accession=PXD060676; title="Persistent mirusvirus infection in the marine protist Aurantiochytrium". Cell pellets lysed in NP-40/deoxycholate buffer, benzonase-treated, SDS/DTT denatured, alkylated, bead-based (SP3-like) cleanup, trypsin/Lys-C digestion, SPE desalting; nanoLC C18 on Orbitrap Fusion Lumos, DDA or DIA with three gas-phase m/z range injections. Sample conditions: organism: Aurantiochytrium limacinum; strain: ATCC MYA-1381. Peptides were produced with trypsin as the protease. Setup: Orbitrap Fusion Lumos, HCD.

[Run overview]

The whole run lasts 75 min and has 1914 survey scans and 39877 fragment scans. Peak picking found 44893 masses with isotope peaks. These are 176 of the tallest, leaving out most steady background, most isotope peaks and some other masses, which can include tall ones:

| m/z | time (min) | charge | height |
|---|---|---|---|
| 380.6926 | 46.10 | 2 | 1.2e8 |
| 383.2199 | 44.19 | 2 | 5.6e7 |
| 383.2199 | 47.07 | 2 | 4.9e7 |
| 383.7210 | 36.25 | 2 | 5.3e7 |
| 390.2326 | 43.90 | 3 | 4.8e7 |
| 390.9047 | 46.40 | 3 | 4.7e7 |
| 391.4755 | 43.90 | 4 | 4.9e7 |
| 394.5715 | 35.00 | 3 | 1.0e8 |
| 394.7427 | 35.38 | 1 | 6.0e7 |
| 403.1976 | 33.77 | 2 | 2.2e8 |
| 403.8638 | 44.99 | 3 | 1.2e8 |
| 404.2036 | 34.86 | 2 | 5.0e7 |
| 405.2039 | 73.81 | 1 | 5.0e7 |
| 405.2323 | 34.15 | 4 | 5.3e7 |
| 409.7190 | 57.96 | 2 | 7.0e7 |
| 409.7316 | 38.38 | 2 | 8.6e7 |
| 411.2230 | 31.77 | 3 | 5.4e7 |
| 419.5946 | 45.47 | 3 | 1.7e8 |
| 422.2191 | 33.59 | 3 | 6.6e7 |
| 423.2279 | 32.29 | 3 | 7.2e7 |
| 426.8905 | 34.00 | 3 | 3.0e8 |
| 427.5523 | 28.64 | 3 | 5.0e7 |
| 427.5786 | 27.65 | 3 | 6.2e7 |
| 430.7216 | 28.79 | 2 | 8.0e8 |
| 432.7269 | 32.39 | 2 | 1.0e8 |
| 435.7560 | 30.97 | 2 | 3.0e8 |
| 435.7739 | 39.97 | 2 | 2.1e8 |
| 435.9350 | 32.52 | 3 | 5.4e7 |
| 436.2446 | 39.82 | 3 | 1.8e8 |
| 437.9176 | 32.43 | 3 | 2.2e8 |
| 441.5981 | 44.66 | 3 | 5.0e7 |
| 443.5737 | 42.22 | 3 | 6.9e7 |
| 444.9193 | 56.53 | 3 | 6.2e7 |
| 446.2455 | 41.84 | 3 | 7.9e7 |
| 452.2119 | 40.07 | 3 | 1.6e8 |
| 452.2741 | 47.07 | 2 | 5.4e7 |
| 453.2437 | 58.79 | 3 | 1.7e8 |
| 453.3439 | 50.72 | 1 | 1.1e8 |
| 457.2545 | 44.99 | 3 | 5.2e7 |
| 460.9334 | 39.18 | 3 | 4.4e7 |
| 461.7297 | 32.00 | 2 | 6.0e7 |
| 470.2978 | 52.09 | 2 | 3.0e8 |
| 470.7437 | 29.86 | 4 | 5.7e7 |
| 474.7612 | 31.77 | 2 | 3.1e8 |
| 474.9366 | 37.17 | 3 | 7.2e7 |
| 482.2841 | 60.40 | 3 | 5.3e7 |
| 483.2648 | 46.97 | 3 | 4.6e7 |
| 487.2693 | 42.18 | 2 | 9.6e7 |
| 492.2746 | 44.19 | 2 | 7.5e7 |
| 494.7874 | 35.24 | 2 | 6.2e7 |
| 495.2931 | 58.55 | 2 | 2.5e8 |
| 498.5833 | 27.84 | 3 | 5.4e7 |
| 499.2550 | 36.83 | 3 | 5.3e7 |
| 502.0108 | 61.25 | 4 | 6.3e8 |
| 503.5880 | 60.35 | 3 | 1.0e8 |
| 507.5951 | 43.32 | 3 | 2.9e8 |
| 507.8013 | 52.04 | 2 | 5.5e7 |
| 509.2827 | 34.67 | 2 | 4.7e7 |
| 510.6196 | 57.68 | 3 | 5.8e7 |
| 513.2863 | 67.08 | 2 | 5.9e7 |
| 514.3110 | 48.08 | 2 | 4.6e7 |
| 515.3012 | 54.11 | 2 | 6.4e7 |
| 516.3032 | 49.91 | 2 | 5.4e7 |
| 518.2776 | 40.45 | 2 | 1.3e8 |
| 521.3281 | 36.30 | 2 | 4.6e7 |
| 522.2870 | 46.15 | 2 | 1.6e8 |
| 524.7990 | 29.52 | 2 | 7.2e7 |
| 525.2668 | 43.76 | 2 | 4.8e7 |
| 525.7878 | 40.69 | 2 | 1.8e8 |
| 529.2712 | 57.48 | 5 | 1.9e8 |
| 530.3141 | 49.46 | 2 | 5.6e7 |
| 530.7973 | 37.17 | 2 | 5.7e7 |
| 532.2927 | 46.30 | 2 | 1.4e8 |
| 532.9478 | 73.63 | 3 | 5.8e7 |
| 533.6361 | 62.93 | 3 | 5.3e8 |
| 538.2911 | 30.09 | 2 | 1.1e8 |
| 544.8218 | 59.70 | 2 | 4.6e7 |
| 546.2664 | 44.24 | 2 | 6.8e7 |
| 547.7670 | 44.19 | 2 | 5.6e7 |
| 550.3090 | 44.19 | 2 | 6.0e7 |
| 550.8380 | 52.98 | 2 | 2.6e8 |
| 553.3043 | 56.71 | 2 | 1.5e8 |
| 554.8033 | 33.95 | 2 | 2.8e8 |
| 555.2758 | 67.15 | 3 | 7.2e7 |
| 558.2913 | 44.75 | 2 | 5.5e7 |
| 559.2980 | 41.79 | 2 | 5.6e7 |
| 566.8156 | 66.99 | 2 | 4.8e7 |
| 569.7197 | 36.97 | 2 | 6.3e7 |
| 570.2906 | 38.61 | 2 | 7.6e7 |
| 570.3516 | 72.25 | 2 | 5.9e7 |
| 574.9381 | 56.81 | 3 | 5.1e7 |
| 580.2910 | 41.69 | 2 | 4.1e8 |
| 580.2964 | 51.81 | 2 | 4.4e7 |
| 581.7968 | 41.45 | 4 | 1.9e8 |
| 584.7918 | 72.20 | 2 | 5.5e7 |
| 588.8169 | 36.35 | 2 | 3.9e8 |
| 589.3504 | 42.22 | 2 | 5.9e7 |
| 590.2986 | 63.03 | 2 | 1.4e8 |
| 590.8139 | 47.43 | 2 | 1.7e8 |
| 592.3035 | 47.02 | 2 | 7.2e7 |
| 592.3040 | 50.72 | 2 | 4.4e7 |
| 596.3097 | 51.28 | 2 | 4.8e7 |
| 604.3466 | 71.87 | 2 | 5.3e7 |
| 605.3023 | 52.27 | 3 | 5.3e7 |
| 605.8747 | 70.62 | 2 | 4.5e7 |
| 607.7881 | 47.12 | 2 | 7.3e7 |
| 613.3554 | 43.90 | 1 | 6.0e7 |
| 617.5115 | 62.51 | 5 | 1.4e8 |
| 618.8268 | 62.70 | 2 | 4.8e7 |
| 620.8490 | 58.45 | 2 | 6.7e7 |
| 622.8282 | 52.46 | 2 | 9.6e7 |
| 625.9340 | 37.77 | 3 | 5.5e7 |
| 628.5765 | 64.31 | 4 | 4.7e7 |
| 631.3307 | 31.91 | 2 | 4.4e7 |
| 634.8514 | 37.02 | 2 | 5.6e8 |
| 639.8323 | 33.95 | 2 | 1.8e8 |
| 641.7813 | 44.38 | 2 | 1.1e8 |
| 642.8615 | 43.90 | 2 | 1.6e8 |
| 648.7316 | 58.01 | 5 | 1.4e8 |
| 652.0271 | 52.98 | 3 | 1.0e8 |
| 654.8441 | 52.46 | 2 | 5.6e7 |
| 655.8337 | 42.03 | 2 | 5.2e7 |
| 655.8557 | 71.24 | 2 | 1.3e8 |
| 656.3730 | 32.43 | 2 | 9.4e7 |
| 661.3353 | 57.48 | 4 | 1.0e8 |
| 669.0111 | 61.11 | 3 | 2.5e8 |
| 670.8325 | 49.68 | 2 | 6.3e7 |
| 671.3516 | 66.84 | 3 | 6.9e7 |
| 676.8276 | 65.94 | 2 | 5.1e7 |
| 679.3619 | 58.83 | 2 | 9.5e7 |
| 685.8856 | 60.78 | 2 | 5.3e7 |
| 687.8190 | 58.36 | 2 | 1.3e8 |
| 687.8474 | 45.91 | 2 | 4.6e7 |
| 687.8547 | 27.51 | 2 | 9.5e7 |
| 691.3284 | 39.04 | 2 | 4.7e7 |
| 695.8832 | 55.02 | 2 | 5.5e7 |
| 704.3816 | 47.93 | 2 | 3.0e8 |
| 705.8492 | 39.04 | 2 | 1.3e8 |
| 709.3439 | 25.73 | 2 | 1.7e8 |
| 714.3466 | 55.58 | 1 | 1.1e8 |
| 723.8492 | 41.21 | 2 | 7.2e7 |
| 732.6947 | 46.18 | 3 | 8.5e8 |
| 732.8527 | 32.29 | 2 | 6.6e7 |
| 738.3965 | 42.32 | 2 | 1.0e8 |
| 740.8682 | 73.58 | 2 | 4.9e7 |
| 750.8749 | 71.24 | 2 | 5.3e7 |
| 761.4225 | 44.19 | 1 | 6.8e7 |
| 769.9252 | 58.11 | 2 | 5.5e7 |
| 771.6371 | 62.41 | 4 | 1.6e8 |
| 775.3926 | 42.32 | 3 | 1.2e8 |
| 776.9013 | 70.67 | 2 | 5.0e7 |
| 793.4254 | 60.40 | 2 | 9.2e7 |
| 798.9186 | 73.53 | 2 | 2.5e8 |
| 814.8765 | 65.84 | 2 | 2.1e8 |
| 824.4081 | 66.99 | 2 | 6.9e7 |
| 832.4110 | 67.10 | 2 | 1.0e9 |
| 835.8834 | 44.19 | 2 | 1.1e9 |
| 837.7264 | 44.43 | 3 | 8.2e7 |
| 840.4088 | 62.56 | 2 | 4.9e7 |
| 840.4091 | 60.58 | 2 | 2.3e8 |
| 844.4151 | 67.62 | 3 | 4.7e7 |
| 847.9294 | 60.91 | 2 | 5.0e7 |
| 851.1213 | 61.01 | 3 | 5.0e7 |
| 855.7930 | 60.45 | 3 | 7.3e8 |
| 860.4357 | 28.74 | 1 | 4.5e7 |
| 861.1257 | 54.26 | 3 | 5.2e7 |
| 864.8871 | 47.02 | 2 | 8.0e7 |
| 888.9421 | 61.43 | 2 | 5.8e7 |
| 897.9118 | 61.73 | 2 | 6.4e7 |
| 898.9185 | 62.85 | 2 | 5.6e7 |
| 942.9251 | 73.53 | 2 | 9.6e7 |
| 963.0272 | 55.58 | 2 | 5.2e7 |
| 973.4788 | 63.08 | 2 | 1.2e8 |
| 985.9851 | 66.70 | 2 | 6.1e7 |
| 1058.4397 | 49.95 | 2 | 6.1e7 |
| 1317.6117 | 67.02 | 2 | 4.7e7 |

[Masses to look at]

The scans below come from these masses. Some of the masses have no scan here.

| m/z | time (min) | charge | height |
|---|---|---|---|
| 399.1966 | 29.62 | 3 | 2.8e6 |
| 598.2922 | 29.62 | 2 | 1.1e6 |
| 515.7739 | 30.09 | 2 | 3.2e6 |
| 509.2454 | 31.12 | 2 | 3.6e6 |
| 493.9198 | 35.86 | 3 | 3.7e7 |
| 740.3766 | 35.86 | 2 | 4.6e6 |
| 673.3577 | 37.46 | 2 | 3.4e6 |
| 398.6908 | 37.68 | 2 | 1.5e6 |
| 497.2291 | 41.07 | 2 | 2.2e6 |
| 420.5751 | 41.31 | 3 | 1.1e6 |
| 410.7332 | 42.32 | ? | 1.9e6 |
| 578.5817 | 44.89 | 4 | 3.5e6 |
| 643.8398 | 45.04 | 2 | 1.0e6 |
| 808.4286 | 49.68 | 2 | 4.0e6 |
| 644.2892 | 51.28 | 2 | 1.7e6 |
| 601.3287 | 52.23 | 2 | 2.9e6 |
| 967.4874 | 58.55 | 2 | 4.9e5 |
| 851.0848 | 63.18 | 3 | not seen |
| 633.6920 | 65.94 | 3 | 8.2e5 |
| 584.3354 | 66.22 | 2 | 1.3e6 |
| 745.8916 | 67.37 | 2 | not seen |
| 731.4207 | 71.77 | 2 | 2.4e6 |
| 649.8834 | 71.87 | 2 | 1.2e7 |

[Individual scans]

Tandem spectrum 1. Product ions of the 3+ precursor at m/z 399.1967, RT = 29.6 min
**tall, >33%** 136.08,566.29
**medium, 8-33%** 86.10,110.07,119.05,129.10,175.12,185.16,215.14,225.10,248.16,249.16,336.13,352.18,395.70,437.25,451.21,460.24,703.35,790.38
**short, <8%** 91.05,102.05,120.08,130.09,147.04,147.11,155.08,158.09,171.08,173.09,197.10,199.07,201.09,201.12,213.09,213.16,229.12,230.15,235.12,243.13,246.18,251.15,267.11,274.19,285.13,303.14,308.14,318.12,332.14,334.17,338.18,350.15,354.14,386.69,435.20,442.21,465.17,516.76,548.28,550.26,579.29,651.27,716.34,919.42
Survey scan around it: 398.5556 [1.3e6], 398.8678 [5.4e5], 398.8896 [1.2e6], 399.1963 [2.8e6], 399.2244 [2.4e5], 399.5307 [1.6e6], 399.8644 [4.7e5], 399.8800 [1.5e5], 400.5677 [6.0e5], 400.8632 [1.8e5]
Peak annotations: 136.08 -> imm Y, 566.29 -> y4, 352.18 -> y5^2, 110.07 -> imm H, 86.10 -> imm L/I, 437.25 -> y3, 249.16 -> a2, 175.12 -> y1, 451.21 -> y7-H2O^2, 395.70 -> y6^2, 790.38 -> y6, 215.14 -> internal-LE-CO, 225.10 -> internal-SH, 336.13 -> internal-ESH-H2O, 703.35 -> y5, 274.19 -> y2, 354.14 -> internal-ESH, 548.28 -> y4-H2O, 243.13 -> internal-LE, 386.69 -> y6-H2O^2, 102.05 -> imm E, 267.11 -> internal-HE, 516.76 -> y8^2, 158.09 -> y1-NH3, 197.10 -> internal-SH-CO, 919.42 -> y7
Proposed peptide: YLESHEYVR
Confidence: 99%

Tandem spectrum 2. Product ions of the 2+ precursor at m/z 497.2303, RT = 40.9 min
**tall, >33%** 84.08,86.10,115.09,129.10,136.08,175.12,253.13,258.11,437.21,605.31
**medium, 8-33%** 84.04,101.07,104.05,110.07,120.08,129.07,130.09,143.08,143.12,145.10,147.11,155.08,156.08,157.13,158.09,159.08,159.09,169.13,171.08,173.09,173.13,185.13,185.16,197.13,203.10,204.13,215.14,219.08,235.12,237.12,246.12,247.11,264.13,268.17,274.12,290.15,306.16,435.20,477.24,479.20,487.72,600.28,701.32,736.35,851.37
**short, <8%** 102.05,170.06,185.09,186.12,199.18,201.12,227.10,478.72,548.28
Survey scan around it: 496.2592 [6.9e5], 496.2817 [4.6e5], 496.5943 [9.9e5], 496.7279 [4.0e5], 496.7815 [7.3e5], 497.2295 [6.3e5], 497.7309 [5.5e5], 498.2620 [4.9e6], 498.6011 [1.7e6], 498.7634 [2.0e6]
Peak annotations: 175.12 -> y1, 136.08 -> imm Y, 437.21 -> y3, 701.32 -> y5, 120.08 -> imm F, 600.28 -> y4, 487.72 -> prec-H2O^2, 84.04 -> imm Q-NH3, 101.07 -> a1, 290.15 -> y2, 264.13 -> a2, 274.12 -> b2-H2O, 158.09 -> y1-NH3
Proposed peptide: QYTYFDR as its M+1 isotope
Confidence: 99%

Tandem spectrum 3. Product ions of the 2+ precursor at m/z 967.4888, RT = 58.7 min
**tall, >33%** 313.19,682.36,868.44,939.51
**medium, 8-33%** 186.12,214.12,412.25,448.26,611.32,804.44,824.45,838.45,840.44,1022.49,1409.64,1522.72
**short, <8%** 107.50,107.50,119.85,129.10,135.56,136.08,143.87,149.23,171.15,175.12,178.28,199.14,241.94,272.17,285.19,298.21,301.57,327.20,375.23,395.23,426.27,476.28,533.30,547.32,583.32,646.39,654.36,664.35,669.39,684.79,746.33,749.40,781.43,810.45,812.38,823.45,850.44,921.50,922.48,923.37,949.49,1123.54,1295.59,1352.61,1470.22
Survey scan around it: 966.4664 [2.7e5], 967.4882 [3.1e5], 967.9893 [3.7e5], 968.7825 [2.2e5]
Peak annotations: 313.19 -> b3, 412.25 -> b4, 214.12 -> b2, 186.12 -> a2, 1409.64 -> y15, 1522.72 -> y16, 1022.49 -> y10, 749.40 -> y7, 175.12 -> y1, 533.30 -> y5, 1123.54 -> y11, 285.19 -> a3, 1352.61 -> y14, 375.23 -> y3, 646.39 -> y6, 1295.59 -> y13, 395.23 -> b4-NH3, 476.28 -> y4, 327.20 -> internal-VIGG, 298.21 -> internal-VVV
Proposed peptide: NVVVIGGGDTGTDCIGTSLR
Confidence: 99%

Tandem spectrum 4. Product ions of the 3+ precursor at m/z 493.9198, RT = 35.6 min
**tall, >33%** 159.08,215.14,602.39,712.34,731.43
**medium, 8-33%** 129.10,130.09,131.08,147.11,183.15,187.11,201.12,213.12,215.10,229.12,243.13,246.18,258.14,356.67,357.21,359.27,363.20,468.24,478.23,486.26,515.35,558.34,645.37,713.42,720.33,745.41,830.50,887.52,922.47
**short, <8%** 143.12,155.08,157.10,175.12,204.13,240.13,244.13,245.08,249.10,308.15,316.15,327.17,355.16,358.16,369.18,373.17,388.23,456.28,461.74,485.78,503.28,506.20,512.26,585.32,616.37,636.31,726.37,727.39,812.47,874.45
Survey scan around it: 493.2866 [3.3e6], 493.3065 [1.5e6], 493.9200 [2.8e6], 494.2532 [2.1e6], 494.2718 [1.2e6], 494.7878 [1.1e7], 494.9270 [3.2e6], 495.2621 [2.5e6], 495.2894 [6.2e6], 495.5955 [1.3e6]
Peak annotations: 215.14 -> a2, 712.34 -> y6, 356.67 -> y6^2, 243.13 -> b2, 478.23 -> y4, 363.20 -> y3, 922.47 -> y8, 175.12 -> y1, 308.15 -> y5^2, 358.16 -> b3, 461.74 -> y8^2, 512.26 -> y9^2, 316.15 -> internal-DVT
Proposed peptide: IEDVTPIPHDSTR
Confidence: 99%

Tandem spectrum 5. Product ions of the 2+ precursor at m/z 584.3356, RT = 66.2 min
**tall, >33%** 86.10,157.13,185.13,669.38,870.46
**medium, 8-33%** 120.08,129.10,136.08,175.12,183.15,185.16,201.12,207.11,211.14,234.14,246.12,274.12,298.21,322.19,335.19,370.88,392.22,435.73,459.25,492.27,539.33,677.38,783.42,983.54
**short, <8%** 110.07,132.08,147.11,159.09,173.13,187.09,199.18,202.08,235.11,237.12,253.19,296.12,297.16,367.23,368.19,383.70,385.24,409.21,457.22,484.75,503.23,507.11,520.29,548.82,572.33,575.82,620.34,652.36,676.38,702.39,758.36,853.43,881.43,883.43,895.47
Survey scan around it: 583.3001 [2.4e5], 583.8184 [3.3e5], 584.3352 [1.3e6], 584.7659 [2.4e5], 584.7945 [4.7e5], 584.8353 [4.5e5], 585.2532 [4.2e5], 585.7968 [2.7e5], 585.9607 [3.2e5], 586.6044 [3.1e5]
Peak annotations: 669.38 -> y5, 870.46 -> y7, 157.13 -> a2, 185.13 -> b2, 86.10 -> imm L/I, 783.42 -> y6, 459.25 -> y3, 983.54 -> y8, 120.08 -> imm F, 175.12 -> y1, 492.27 -> y8^2, 335.19 -> y5^2, 322.19 -> y2, 201.12 -> internal-IS, 435.73 -> y7^2, 183.15 -> internal-PL-CO, 298.21 -> b3, 392.22 -> y6^2, 211.14 -> internal-PL, 572.33 -> y4, 575.82 -> prec-NH3^2, 202.08 -> internal-SN, 853.43 -> y7-NH3, 173.13 -> internal-IS-CO, 652.36 -> y5-NH3, 548.82 -> y9^2, 110.07 -> imm H, 367.23 -> b4-H2O, 385.24 -> b4, 383.70 -> y6-NH3^2
Proposed peptide: ALISNPLHFR
Confidence: 99%

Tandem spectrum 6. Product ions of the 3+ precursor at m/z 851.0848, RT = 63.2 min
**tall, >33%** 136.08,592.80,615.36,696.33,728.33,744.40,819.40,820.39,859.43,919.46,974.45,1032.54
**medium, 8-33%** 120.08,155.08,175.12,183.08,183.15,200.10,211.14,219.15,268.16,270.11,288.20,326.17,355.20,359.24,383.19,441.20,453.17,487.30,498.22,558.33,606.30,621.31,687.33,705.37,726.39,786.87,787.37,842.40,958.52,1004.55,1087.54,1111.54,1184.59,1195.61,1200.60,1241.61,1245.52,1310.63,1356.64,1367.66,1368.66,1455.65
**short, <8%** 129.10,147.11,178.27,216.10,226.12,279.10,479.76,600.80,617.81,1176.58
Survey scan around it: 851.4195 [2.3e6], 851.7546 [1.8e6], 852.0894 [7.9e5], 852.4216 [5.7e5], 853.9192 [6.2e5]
Peak annotations: no assignments
Proposed peptide: unassigned

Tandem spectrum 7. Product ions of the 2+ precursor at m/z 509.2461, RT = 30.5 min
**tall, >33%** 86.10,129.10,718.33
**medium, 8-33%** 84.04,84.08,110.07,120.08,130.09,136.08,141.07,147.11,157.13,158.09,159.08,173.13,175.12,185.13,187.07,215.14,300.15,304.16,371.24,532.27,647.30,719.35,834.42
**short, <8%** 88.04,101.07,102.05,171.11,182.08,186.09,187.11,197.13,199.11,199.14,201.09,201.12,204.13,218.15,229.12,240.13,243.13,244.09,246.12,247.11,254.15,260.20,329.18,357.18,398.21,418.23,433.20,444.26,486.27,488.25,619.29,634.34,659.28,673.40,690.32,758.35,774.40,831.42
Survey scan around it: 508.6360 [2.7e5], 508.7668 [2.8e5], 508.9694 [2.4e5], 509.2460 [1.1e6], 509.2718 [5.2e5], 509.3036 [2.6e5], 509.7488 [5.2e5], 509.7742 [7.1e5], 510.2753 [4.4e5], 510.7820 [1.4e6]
Peak annotations: 86.10 -> imm L/I, 718.33 -> y6, 647.30 -> y5, 187.07 -> b2, 157.13 -> internal-IA-CO, 175.12 -> y1, 215.14 -> internal-EI-CO, 532.27 -> y4, 185.13 -> internal-IA, 159.08 -> a2, 300.15 -> b3, 304.16 -> y2, 158.09 -> y1-NH3, 84.04 -> imm E-H2O, 243.13 -> internal-EI, 831.42 -> y7, 433.20 -> y3, 102.05 -> imm E, 201.12 -> internal-VE-CO, 88.04 -> imm D, 229.12 -> internal-VE
Proposed peptide: GEIADVEER
Confidence: 90%
Other possibilities: ADLADVEER (10%)
More than one sequence is compatible with the scan.

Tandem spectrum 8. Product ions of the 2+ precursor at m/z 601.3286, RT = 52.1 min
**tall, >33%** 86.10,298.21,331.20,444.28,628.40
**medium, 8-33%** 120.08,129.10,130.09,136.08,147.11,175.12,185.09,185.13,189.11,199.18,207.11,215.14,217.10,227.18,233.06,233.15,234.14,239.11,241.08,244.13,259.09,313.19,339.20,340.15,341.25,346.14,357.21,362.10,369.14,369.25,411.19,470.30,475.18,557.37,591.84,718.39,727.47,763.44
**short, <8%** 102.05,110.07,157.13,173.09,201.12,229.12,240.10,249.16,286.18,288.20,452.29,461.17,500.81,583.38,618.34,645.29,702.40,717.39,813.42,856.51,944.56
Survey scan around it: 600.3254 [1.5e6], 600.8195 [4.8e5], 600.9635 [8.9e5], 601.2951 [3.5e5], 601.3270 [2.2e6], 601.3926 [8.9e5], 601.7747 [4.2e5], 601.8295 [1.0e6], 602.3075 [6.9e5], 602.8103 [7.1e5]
Peak annotations: 331.20 -> y3, 86.10 -> imm L/I, 628.40 -> y6, 444.28 -> y4, 298.21 -> internal-AIL, 217.10 -> b2, 189.11 -> a2, 199.18 -> internal-IL-CO, 227.18 -> internal-IL, 727.47 -> y7, 129.10 -> y1-H2O, 259.09 -> internal-EE, 147.11 -> y1, 362.10 -> internal-CEE, 346.14 -> b3, 185.09 -> internal-PS, 234.14 -> y2, 557.37 -> y5, 475.18 -> b4, 241.08 -> internal-EE-H2O, 233.06 -> internal-CE, 130.09 -> y1-NH3, 185.13 -> internal-AI, 313.19 -> y3-H2O, 201.12 -> internal-EV-CO, 645.29 -> b6, 229.12 -> internal-EV, 461.17 -> internal-CEEV, 157.13 -> internal-AI-CO, 102.05 -> imm E, 856.51 -> y8
Proposed peptide: LCEEVAILPSK
Confidence: 99%

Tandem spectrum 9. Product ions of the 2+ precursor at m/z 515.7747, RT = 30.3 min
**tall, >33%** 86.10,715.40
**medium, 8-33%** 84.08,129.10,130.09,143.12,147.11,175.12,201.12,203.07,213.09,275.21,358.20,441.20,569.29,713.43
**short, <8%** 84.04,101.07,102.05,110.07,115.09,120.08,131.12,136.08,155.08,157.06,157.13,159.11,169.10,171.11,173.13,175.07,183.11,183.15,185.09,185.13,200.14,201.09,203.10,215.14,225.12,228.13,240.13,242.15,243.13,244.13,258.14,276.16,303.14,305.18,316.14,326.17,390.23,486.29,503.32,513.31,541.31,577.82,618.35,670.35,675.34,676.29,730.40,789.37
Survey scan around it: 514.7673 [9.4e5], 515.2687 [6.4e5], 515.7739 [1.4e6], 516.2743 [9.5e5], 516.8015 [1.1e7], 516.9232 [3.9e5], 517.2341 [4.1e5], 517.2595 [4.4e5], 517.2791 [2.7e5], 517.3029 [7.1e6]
Peak annotations: 86.10 -> imm L/I, 715.40 -> y6, 129.10 -> y1-H2O, 203.07 -> b2, 147.11 -> y1, 441.20 -> internal-DIPD, 275.21 -> y2, 358.20 -> y6^2, 84.08 -> imm K-NH3, 213.09 -> internal-PD, 130.09 -> y1-NH3, 569.29 -> internal-PDIDK, 503.32 -> y4, 486.29 -> y4-NH3, 175.07 -> a2, 618.35 -> y5, 326.17 -> internal-DIP, 390.23 -> y3, 185.09 -> internal-PD-CO, 244.13 -> internal-DK
Proposed peptide: SDIPDIDKK
Confidence: 99%

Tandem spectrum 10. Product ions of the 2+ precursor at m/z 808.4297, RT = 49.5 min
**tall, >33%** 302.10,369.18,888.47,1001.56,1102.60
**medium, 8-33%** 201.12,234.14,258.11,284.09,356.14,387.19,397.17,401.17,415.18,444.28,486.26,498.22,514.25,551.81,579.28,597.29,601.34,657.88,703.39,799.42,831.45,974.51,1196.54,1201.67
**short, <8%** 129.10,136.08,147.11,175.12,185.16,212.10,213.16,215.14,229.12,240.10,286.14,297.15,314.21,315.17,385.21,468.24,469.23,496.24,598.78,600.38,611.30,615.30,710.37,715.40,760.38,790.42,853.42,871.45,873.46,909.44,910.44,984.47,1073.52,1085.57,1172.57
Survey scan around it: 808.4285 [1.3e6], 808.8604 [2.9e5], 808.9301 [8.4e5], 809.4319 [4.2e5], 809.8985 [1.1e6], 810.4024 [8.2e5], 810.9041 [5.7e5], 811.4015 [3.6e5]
Peak annotations: no assignments
Proposed peptide: no peptide assigned

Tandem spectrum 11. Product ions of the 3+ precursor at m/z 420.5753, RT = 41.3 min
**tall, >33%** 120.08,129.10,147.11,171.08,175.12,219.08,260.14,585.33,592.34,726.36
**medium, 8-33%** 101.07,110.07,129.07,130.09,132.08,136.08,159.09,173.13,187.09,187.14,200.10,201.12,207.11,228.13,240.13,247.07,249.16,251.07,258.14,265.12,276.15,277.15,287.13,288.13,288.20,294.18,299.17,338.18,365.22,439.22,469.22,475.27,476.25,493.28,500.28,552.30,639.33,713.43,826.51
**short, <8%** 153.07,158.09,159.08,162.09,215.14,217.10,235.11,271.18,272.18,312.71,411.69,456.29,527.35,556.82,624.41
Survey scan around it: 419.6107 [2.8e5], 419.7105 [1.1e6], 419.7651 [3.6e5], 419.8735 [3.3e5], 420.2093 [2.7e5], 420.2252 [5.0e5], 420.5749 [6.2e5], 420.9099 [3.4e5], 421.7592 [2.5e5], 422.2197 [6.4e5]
Peak annotations: 120.08 -> imm F, 585.33 -> y5, 175.12 -> y1, 288.20 -> y2, 288.13 -> b3-H2O, 713.43 -> y6, 207.11 -> a2, 101.07 -> imm Q, 287.13 -> internal-SAQ, 826.51 -> y7, 158.09 -> y1-NH3, 271.18 -> y2-NH3, 217.10 -> b2-H2O, 235.11 -> b2, 556.82 -> y10^2
Proposed peptide: FSAQIKPAELR
Confidence: 99%

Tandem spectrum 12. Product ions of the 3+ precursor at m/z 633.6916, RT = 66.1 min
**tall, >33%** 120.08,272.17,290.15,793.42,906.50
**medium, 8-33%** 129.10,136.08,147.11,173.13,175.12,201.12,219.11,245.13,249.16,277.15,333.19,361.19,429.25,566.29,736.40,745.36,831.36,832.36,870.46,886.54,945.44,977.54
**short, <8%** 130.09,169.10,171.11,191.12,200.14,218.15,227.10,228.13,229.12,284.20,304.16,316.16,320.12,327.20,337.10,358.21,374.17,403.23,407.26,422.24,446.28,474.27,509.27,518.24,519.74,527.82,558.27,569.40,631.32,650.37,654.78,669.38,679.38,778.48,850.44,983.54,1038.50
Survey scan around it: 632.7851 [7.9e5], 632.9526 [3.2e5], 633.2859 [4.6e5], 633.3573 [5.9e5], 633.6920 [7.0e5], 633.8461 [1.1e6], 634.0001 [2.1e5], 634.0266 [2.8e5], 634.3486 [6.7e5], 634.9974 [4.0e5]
Peak annotations: 272.17 -> y2, 249.16 -> a2, 745.36 -> y6, 136.08 -> imm Y, 277.15 -> b2, 886.54 -> b8, 175.12 -> y1, 518.24 -> y4, 316.16 -> y5^2, 631.32 -> y5, 327.20 -> internal-KPT, 527.82 -> b10^2
Proposed peptide: IYLKPTIGPAVNLMDPR as its M+1 isotope
Confidence: 99%

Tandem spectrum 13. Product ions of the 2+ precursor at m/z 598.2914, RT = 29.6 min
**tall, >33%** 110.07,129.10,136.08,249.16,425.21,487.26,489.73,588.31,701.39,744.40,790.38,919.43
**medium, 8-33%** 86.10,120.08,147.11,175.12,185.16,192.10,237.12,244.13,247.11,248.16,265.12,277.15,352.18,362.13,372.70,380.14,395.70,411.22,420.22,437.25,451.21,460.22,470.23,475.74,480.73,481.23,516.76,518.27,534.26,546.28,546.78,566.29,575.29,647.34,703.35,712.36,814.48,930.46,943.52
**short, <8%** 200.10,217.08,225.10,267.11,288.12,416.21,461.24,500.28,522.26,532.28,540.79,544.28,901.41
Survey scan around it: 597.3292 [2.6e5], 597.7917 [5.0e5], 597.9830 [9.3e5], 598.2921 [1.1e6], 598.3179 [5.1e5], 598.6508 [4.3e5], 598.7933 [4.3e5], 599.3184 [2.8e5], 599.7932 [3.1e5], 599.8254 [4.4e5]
The same neutral mass as scan 1, in a different charge state and at about the same time. The peaks in common include that scan's y3, y4, y5, y5^2, y6, y6^2, y7 and y8^2.
Peak annotations: 136.08 -> imm Y, 249.16 -> a2, 919.43 -> y7, 790.38 -> y6, 110.07 -> imm H, 175.12 -> y1, 277.15 -> b2, 566.29 -> y4, 451.21 -> y7-H2O^2, 703.35 -> y5, 395.70 -> y6^2, 516.76 -> y8^2, 352.18 -> y5^2, 437.25 -> y3, 86.10 -> imm L/I, 420.22 -> y3-NH3, 460.22 -> y7^2, 901.41 -> y7-H2O
Proposed peptide: YLESHEYVR
Confidence: 99%

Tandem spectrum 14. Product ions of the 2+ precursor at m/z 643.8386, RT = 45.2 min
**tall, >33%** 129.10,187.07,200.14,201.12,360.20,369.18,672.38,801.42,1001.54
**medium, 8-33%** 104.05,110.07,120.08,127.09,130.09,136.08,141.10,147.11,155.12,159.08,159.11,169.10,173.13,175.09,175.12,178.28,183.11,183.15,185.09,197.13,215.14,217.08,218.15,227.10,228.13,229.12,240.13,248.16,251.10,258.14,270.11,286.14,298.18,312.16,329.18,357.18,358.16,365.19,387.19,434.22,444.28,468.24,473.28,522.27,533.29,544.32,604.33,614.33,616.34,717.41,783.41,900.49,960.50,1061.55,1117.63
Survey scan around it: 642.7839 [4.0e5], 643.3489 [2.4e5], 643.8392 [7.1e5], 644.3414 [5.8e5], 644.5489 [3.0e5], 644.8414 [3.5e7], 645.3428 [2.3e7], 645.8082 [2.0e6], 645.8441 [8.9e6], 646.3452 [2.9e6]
Peak annotations: 801.42 -> y8, 187.07 -> b2, 369.18 -> b4-H2O, 360.20 -> y4, 672.38 -> y7, 1001.54 -> y10, 228.13 -> internal-LGG, 286.14 -> b3, 473.28 -> y5, 175.12 -> y1, 544.32 -> y6, 900.49 -> y9, 258.14 -> a3, 468.24 -> b5-H2O, 387.19 -> b4, 159.08 -> a2, 783.41 -> y8-H2O, 357.18 -> internal-VEQ
Proposed peptide: GEVTVEQALGGAR
Confidence: 99%

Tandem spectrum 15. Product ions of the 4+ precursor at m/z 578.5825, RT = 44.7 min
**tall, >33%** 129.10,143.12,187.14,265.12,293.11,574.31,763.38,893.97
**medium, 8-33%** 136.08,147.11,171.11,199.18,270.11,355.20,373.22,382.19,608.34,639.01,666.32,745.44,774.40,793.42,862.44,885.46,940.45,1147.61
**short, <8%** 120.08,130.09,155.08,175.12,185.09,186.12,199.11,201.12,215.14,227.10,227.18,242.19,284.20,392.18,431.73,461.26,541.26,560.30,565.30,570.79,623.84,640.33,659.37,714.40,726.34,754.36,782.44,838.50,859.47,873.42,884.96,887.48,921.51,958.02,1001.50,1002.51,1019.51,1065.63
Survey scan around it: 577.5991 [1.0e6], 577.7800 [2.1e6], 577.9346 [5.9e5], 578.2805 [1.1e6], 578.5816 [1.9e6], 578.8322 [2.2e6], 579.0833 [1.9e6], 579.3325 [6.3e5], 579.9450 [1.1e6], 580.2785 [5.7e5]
Peak annotations: 574.31 -> y10^2, 893.97 -> y16^2, 129.10 -> y1-H2O, 143.12 -> a2, 1147.61 -> y10, 171.11 -> b2, 793.42 -> y7, 885.46 -> y16-NH3^2, 355.20 -> internal-PEK, 639.01 -> y17^3, 608.34 -> y5, 147.11 -> y1, 284.20 -> b3, 884.96 -> y16-H2O^2, 120.08 -> imm F, 921.51 -> y8, 958.02 -> y17^2, 541.26 -> internal-PSELN, 714.40 -> y19^3, 623.84 -> y11^2, 640.33 -> internal-PSELNV, 838.50 -> b8, 1065.63 -> b10, 565.30 -> y10-H2O^2, 461.26 -> y8^2, 130.09 -> y1-NH3
Proposed peptide: AVILKPSELNVPEKGQQ[Deamidated]GFKK
Confidence: 85%
Other possibilities: AVILKPSELNVPEKGQ[Deamidated]QGFKK (5%)
The fragments leave the site open.

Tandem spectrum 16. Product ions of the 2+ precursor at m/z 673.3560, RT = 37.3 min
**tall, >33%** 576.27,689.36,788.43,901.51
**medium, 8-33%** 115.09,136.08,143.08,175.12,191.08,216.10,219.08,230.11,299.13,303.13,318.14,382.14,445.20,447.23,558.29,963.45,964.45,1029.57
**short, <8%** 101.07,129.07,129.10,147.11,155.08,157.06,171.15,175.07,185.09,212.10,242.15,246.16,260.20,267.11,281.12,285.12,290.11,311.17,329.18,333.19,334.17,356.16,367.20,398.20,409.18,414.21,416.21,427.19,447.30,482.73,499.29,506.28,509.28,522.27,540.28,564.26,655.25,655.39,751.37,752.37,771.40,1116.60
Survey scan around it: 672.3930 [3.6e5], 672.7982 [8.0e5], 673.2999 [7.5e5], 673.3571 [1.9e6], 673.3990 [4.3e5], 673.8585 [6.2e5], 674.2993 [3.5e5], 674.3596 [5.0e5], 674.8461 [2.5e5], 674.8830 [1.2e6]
Peak annotations: 689.36 -> y6, 788.43 -> y7, 901.51 -> y8, 576.27 -> y5, 447.23 -> y4, 143.08 -> b2, 175.12 -> y1, 216.10 -> internal-SQ, 230.11 -> b3, 299.13 -> b4-H2O, 303.13 -> internal-SSQ, 115.09 -> a2, 445.20 -> b5, 1029.57 -> y9, 558.29 -> b6, 329.18 -> internal-SQL, 416.21 -> internal-SSQL, 101.07 -> imm Q, 333.19 -> y3, 212.10 -> b3-H2O, 427.19 -> b5-H2O, 506.28 -> y9-H2O^2, 285.12 -> internal-SSQ-H2O, 540.28 -> b6-H2O, 157.06 -> internal-SS-H2O, 246.16 -> y2, 175.07 -> internal-SS, 242.15 -> internal-QL, 771.40 -> y7-NH3, 1116.60 -> y10, 311.17 -> internal-SQL-H2O
Proposed peptide: AASSQLVLQ[Deamidated]NSAR
Confidence: 98%

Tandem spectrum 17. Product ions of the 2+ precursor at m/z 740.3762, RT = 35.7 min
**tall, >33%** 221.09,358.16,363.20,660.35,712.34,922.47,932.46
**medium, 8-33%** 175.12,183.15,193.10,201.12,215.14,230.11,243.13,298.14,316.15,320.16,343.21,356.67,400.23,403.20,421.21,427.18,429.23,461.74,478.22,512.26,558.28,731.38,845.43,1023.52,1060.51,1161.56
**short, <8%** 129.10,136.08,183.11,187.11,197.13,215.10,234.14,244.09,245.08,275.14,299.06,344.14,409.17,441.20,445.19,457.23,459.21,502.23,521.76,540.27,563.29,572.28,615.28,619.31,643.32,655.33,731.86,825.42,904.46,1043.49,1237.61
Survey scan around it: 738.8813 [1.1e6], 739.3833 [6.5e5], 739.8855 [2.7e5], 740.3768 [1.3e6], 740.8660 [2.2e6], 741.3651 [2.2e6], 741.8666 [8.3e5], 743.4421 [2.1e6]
The same neutral mass as scan 4, in a different charge state and at about the same time. Shared peaks include that scan's y1, y3, y4, y6, y6^2, y8, y8^2 and y9^2.
Peak annotations: 922.47 -> y8, 712.34 -> y6, 358.16 -> b3, 363.20 -> y3, 478.22 -> y4, 1023.52 -> y9, 243.13 -> b2, 356.67 -> y6^2, 215.14 -> a2, 201.12 -> internal-VT, 512.26 -> y9^2, 429.23 -> a4, 175.12 -> y1, 316.15 -> internal-DVT, 461.74 -> y8^2, 558.28 -> b5, 298.14 -> internal-DVT-H2O, 187.11 -> internal-DV-CO, 457.23 -> b4, 245.08 -> internal-ED, 540.27 -> b5-H2O, 615.28 -> y5, 215.10 -> internal-DV, 344.14 -> internal-EDV, 731.86 -> prec-NH3^2, 445.19 -> internal-EDVT, 655.33 -> b6, 183.11 -> internal-VT-H2O, 904.46 -> y8-H2O, 619.31 -> y11^2, 1237.61 -> y11, 825.42 -> y7
Proposed peptide: IEDVTPIPHDSTR
Confidence: 99%

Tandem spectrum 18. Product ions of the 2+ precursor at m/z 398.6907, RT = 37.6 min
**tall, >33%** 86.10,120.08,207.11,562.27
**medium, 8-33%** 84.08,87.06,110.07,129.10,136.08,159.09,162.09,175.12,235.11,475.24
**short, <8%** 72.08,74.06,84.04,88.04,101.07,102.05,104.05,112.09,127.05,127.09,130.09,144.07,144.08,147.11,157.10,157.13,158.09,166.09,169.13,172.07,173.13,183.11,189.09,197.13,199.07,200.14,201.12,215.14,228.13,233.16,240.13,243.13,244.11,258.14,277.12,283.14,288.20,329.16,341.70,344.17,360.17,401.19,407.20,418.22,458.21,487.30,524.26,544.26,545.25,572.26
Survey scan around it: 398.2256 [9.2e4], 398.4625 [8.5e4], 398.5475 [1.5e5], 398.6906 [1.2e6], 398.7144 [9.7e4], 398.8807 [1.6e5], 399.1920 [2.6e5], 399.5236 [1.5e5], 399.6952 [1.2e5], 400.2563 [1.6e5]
Peak annotations: 207.11 -> a2, 120.08 -> imm F, 562.27 -> y5, 175.12 -> y1, 475.24 -> y4, 159.09 -> imm W, 235.11 -> b2, 158.09 -> y1-NH3, 244.11 -> internal-GW, 418.22 -> y3, 344.17 -> y2-NH3, 545.25 -> y5-NH3, 112.09 -> imm R-NH3, 544.26 -> y5-H2O, 401.19 -> y3-NH3, 458.21 -> y4-NH3
Proposed peptide: SFSGGWR
Confidence: 90%

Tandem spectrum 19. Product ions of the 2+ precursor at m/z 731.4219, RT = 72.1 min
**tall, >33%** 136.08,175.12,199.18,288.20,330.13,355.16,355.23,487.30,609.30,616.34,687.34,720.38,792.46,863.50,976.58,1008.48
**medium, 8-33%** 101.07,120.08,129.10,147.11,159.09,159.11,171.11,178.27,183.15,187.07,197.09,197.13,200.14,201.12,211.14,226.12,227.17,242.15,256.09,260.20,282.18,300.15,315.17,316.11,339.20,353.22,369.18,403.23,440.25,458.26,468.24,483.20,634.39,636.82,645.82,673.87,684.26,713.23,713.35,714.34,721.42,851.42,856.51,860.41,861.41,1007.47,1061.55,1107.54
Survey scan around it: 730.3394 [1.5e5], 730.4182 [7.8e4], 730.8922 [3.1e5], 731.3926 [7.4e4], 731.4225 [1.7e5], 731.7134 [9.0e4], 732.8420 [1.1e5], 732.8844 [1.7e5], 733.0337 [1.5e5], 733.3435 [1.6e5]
Peak annotations: 863.50 -> y8, 976.58 -> y9, 355.23 -> internal-VLAA, 792.46 -> y7, 101.07 -> imm Q, 120.08 -> imm F, 171.11 -> b2, 468.24 -> b5-H2O, 369.18 -> b4-H2O, 147.11 -> y1, 721.42 -> y6, 300.15 -> b3, 260.20 -> y2, 634.39 -> y5, 129.10 -> y1-H2O
Proposed peptide: LGESVLAASFVQLK
Confidence: 99%

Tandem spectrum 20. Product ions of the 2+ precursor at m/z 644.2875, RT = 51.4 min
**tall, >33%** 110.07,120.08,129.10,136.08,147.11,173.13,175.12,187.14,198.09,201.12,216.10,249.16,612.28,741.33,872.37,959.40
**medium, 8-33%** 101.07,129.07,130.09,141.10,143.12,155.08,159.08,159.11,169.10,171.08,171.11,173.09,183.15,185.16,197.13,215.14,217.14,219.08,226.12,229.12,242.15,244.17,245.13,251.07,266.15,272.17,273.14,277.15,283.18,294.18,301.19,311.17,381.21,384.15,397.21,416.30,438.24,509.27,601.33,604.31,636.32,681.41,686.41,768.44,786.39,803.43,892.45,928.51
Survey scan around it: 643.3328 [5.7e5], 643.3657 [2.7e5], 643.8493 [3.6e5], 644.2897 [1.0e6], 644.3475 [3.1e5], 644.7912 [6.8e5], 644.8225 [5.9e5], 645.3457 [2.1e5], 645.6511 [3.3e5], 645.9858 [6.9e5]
Peak annotations: 959.40 -> y9, 129.10 -> y1-H2O, 216.10 -> b3, 741.33 -> y7, 120.08 -> imm F, 872.37 -> y8, 147.11 -> y1, 198.09 -> b3-H2O, 612.28 -> y6, 311.17 -> b4-H2O, 277.15 -> y2-NH3, 438.24 -> y4, 130.09 -> y1-NH3, 129.07 -> b2, 101.07 -> a2, 294.18 -> y2, 381.21 -> y3, 509.27 -> y5
Proposed peptide: GASLSMQ[Deamidated]CAGSFK
Confidence: 99%

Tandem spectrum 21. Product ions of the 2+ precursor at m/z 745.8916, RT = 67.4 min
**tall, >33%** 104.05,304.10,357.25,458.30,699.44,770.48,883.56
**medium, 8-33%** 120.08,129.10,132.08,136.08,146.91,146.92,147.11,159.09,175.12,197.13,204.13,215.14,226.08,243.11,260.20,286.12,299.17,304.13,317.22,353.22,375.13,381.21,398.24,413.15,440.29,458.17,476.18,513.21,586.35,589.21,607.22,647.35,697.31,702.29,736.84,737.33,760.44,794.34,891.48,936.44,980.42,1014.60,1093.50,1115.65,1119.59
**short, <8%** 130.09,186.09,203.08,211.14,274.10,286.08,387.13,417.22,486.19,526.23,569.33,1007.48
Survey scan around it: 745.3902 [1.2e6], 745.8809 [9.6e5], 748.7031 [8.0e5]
Peak annotations: 770.48 -> y7, 357.25 -> y3, 883.56 -> y8, 458.30 -> y4, 699.44 -> y6, 304.10 -> b3, 104.05 -> imm M, 1014.60 -> y9, 589.21 -> b6-H2O, 147.11 -> y1, 458.17 -> b5-H2O, 586.35 -> y5, 1115.65 -> y10, 476.18 -> b5, 286.12 -> internal-MAT-H2O, 129.10 -> y1-H2O, 375.13 -> b4, 607.22 -> b6, 260.20 -> y2, 304.13 -> internal-MAT, 702.29 -> b7-H2O, 440.29 -> y4-H2O, 417.22 -> internal-ATMI, 211.14 -> internal-PL, 286.08 -> b3-H2O, 569.33 -> y5-NH3, 203.08 -> internal-MA, 130.09 -> y1-NH3
Proposed peptide: GDMATMIALQTPLK as its M+1 isotope
Confidence: 99%

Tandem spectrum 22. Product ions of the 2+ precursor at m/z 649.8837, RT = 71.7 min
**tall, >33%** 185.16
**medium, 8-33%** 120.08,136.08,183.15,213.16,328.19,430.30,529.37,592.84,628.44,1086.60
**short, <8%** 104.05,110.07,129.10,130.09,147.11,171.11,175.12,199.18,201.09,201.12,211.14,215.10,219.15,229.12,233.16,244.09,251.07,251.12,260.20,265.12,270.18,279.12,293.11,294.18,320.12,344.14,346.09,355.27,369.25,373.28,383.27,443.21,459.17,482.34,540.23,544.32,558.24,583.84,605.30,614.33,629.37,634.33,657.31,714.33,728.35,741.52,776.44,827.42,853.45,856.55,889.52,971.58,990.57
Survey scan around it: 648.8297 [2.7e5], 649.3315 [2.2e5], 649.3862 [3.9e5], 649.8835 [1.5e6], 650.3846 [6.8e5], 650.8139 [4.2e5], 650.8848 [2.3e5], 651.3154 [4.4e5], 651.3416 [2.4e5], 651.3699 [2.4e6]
Peak annotations: 185.16 -> a2, 1086.60 -> y10, 213.16 -> b2, 430.30 -> y4, 529.37 -> y5, 628.44 -> y6, 328.19 -> b3, 558.24 -> b5, 459.17 -> internal-DDDL, 147.11 -> y1, 260.20 -> y2, 856.55 -> y8, 346.09 -> internal-DDD, 741.52 -> y7, 129.10 -> y1-H2O, 971.58 -> y9, 540.23 -> b5-H2O, 201.12 -> internal-DL-CO, 130.09 -> y1-NH3, 443.21 -> b4, 229.12 -> internal-DL, 270.18 -> internal-VGL, 373.28 -> y3, 215.10 -> internal-VD, 171.11 -> internal-GL, 344.14 -> internal-DDL, 383.27 -> internal-VGLI, 369.25 -> internal-LVVG, 355.27 -> y3-H2O
Proposed peptide: LVDDDLVVGLIK
Confidence: 99%

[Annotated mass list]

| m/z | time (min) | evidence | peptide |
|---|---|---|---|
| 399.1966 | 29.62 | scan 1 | YLESHEYVR |
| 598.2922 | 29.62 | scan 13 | YLESHEYVR |
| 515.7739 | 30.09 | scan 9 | SDIPDIDKK |
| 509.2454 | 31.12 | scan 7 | GEIADVEER |
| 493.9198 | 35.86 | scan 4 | IEDVTPIPHDSTR |
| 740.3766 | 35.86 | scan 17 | IEDVTPIPHDSTR |
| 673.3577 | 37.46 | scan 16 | AASSQLVLQ[Deamidated]NSAR |
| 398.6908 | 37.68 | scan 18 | SFSGGWR |
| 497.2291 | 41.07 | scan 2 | QYTYFDR as its M+1 isotope |
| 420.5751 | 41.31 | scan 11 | FSAQIKPAELR |
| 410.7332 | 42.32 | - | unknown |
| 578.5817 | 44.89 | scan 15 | AVILKPSELNVPEKGQQ[Deamidated]GFKK (site uncertain) |
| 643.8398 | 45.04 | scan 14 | GEVTVEQALGGAR |
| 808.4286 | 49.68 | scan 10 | unknown |
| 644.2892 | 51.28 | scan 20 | GASLSMQ[Deamidated]CAGSFK |
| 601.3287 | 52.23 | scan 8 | LCEEVAILPSK |
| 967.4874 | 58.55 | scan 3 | NVVVIGGGDTGTDCIGTSLR |
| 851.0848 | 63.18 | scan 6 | unknown |
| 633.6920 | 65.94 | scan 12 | IYLKPTIGPAVNLMDPR as its M+1 isotope |
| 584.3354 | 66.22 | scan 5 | ALISNPLHFR |
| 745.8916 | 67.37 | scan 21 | GDMATMIALQTPLK as its M+1 isotope |
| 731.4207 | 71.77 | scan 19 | LGESVLAASFVQLK |
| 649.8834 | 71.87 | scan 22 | LVDDDLVVGLIK |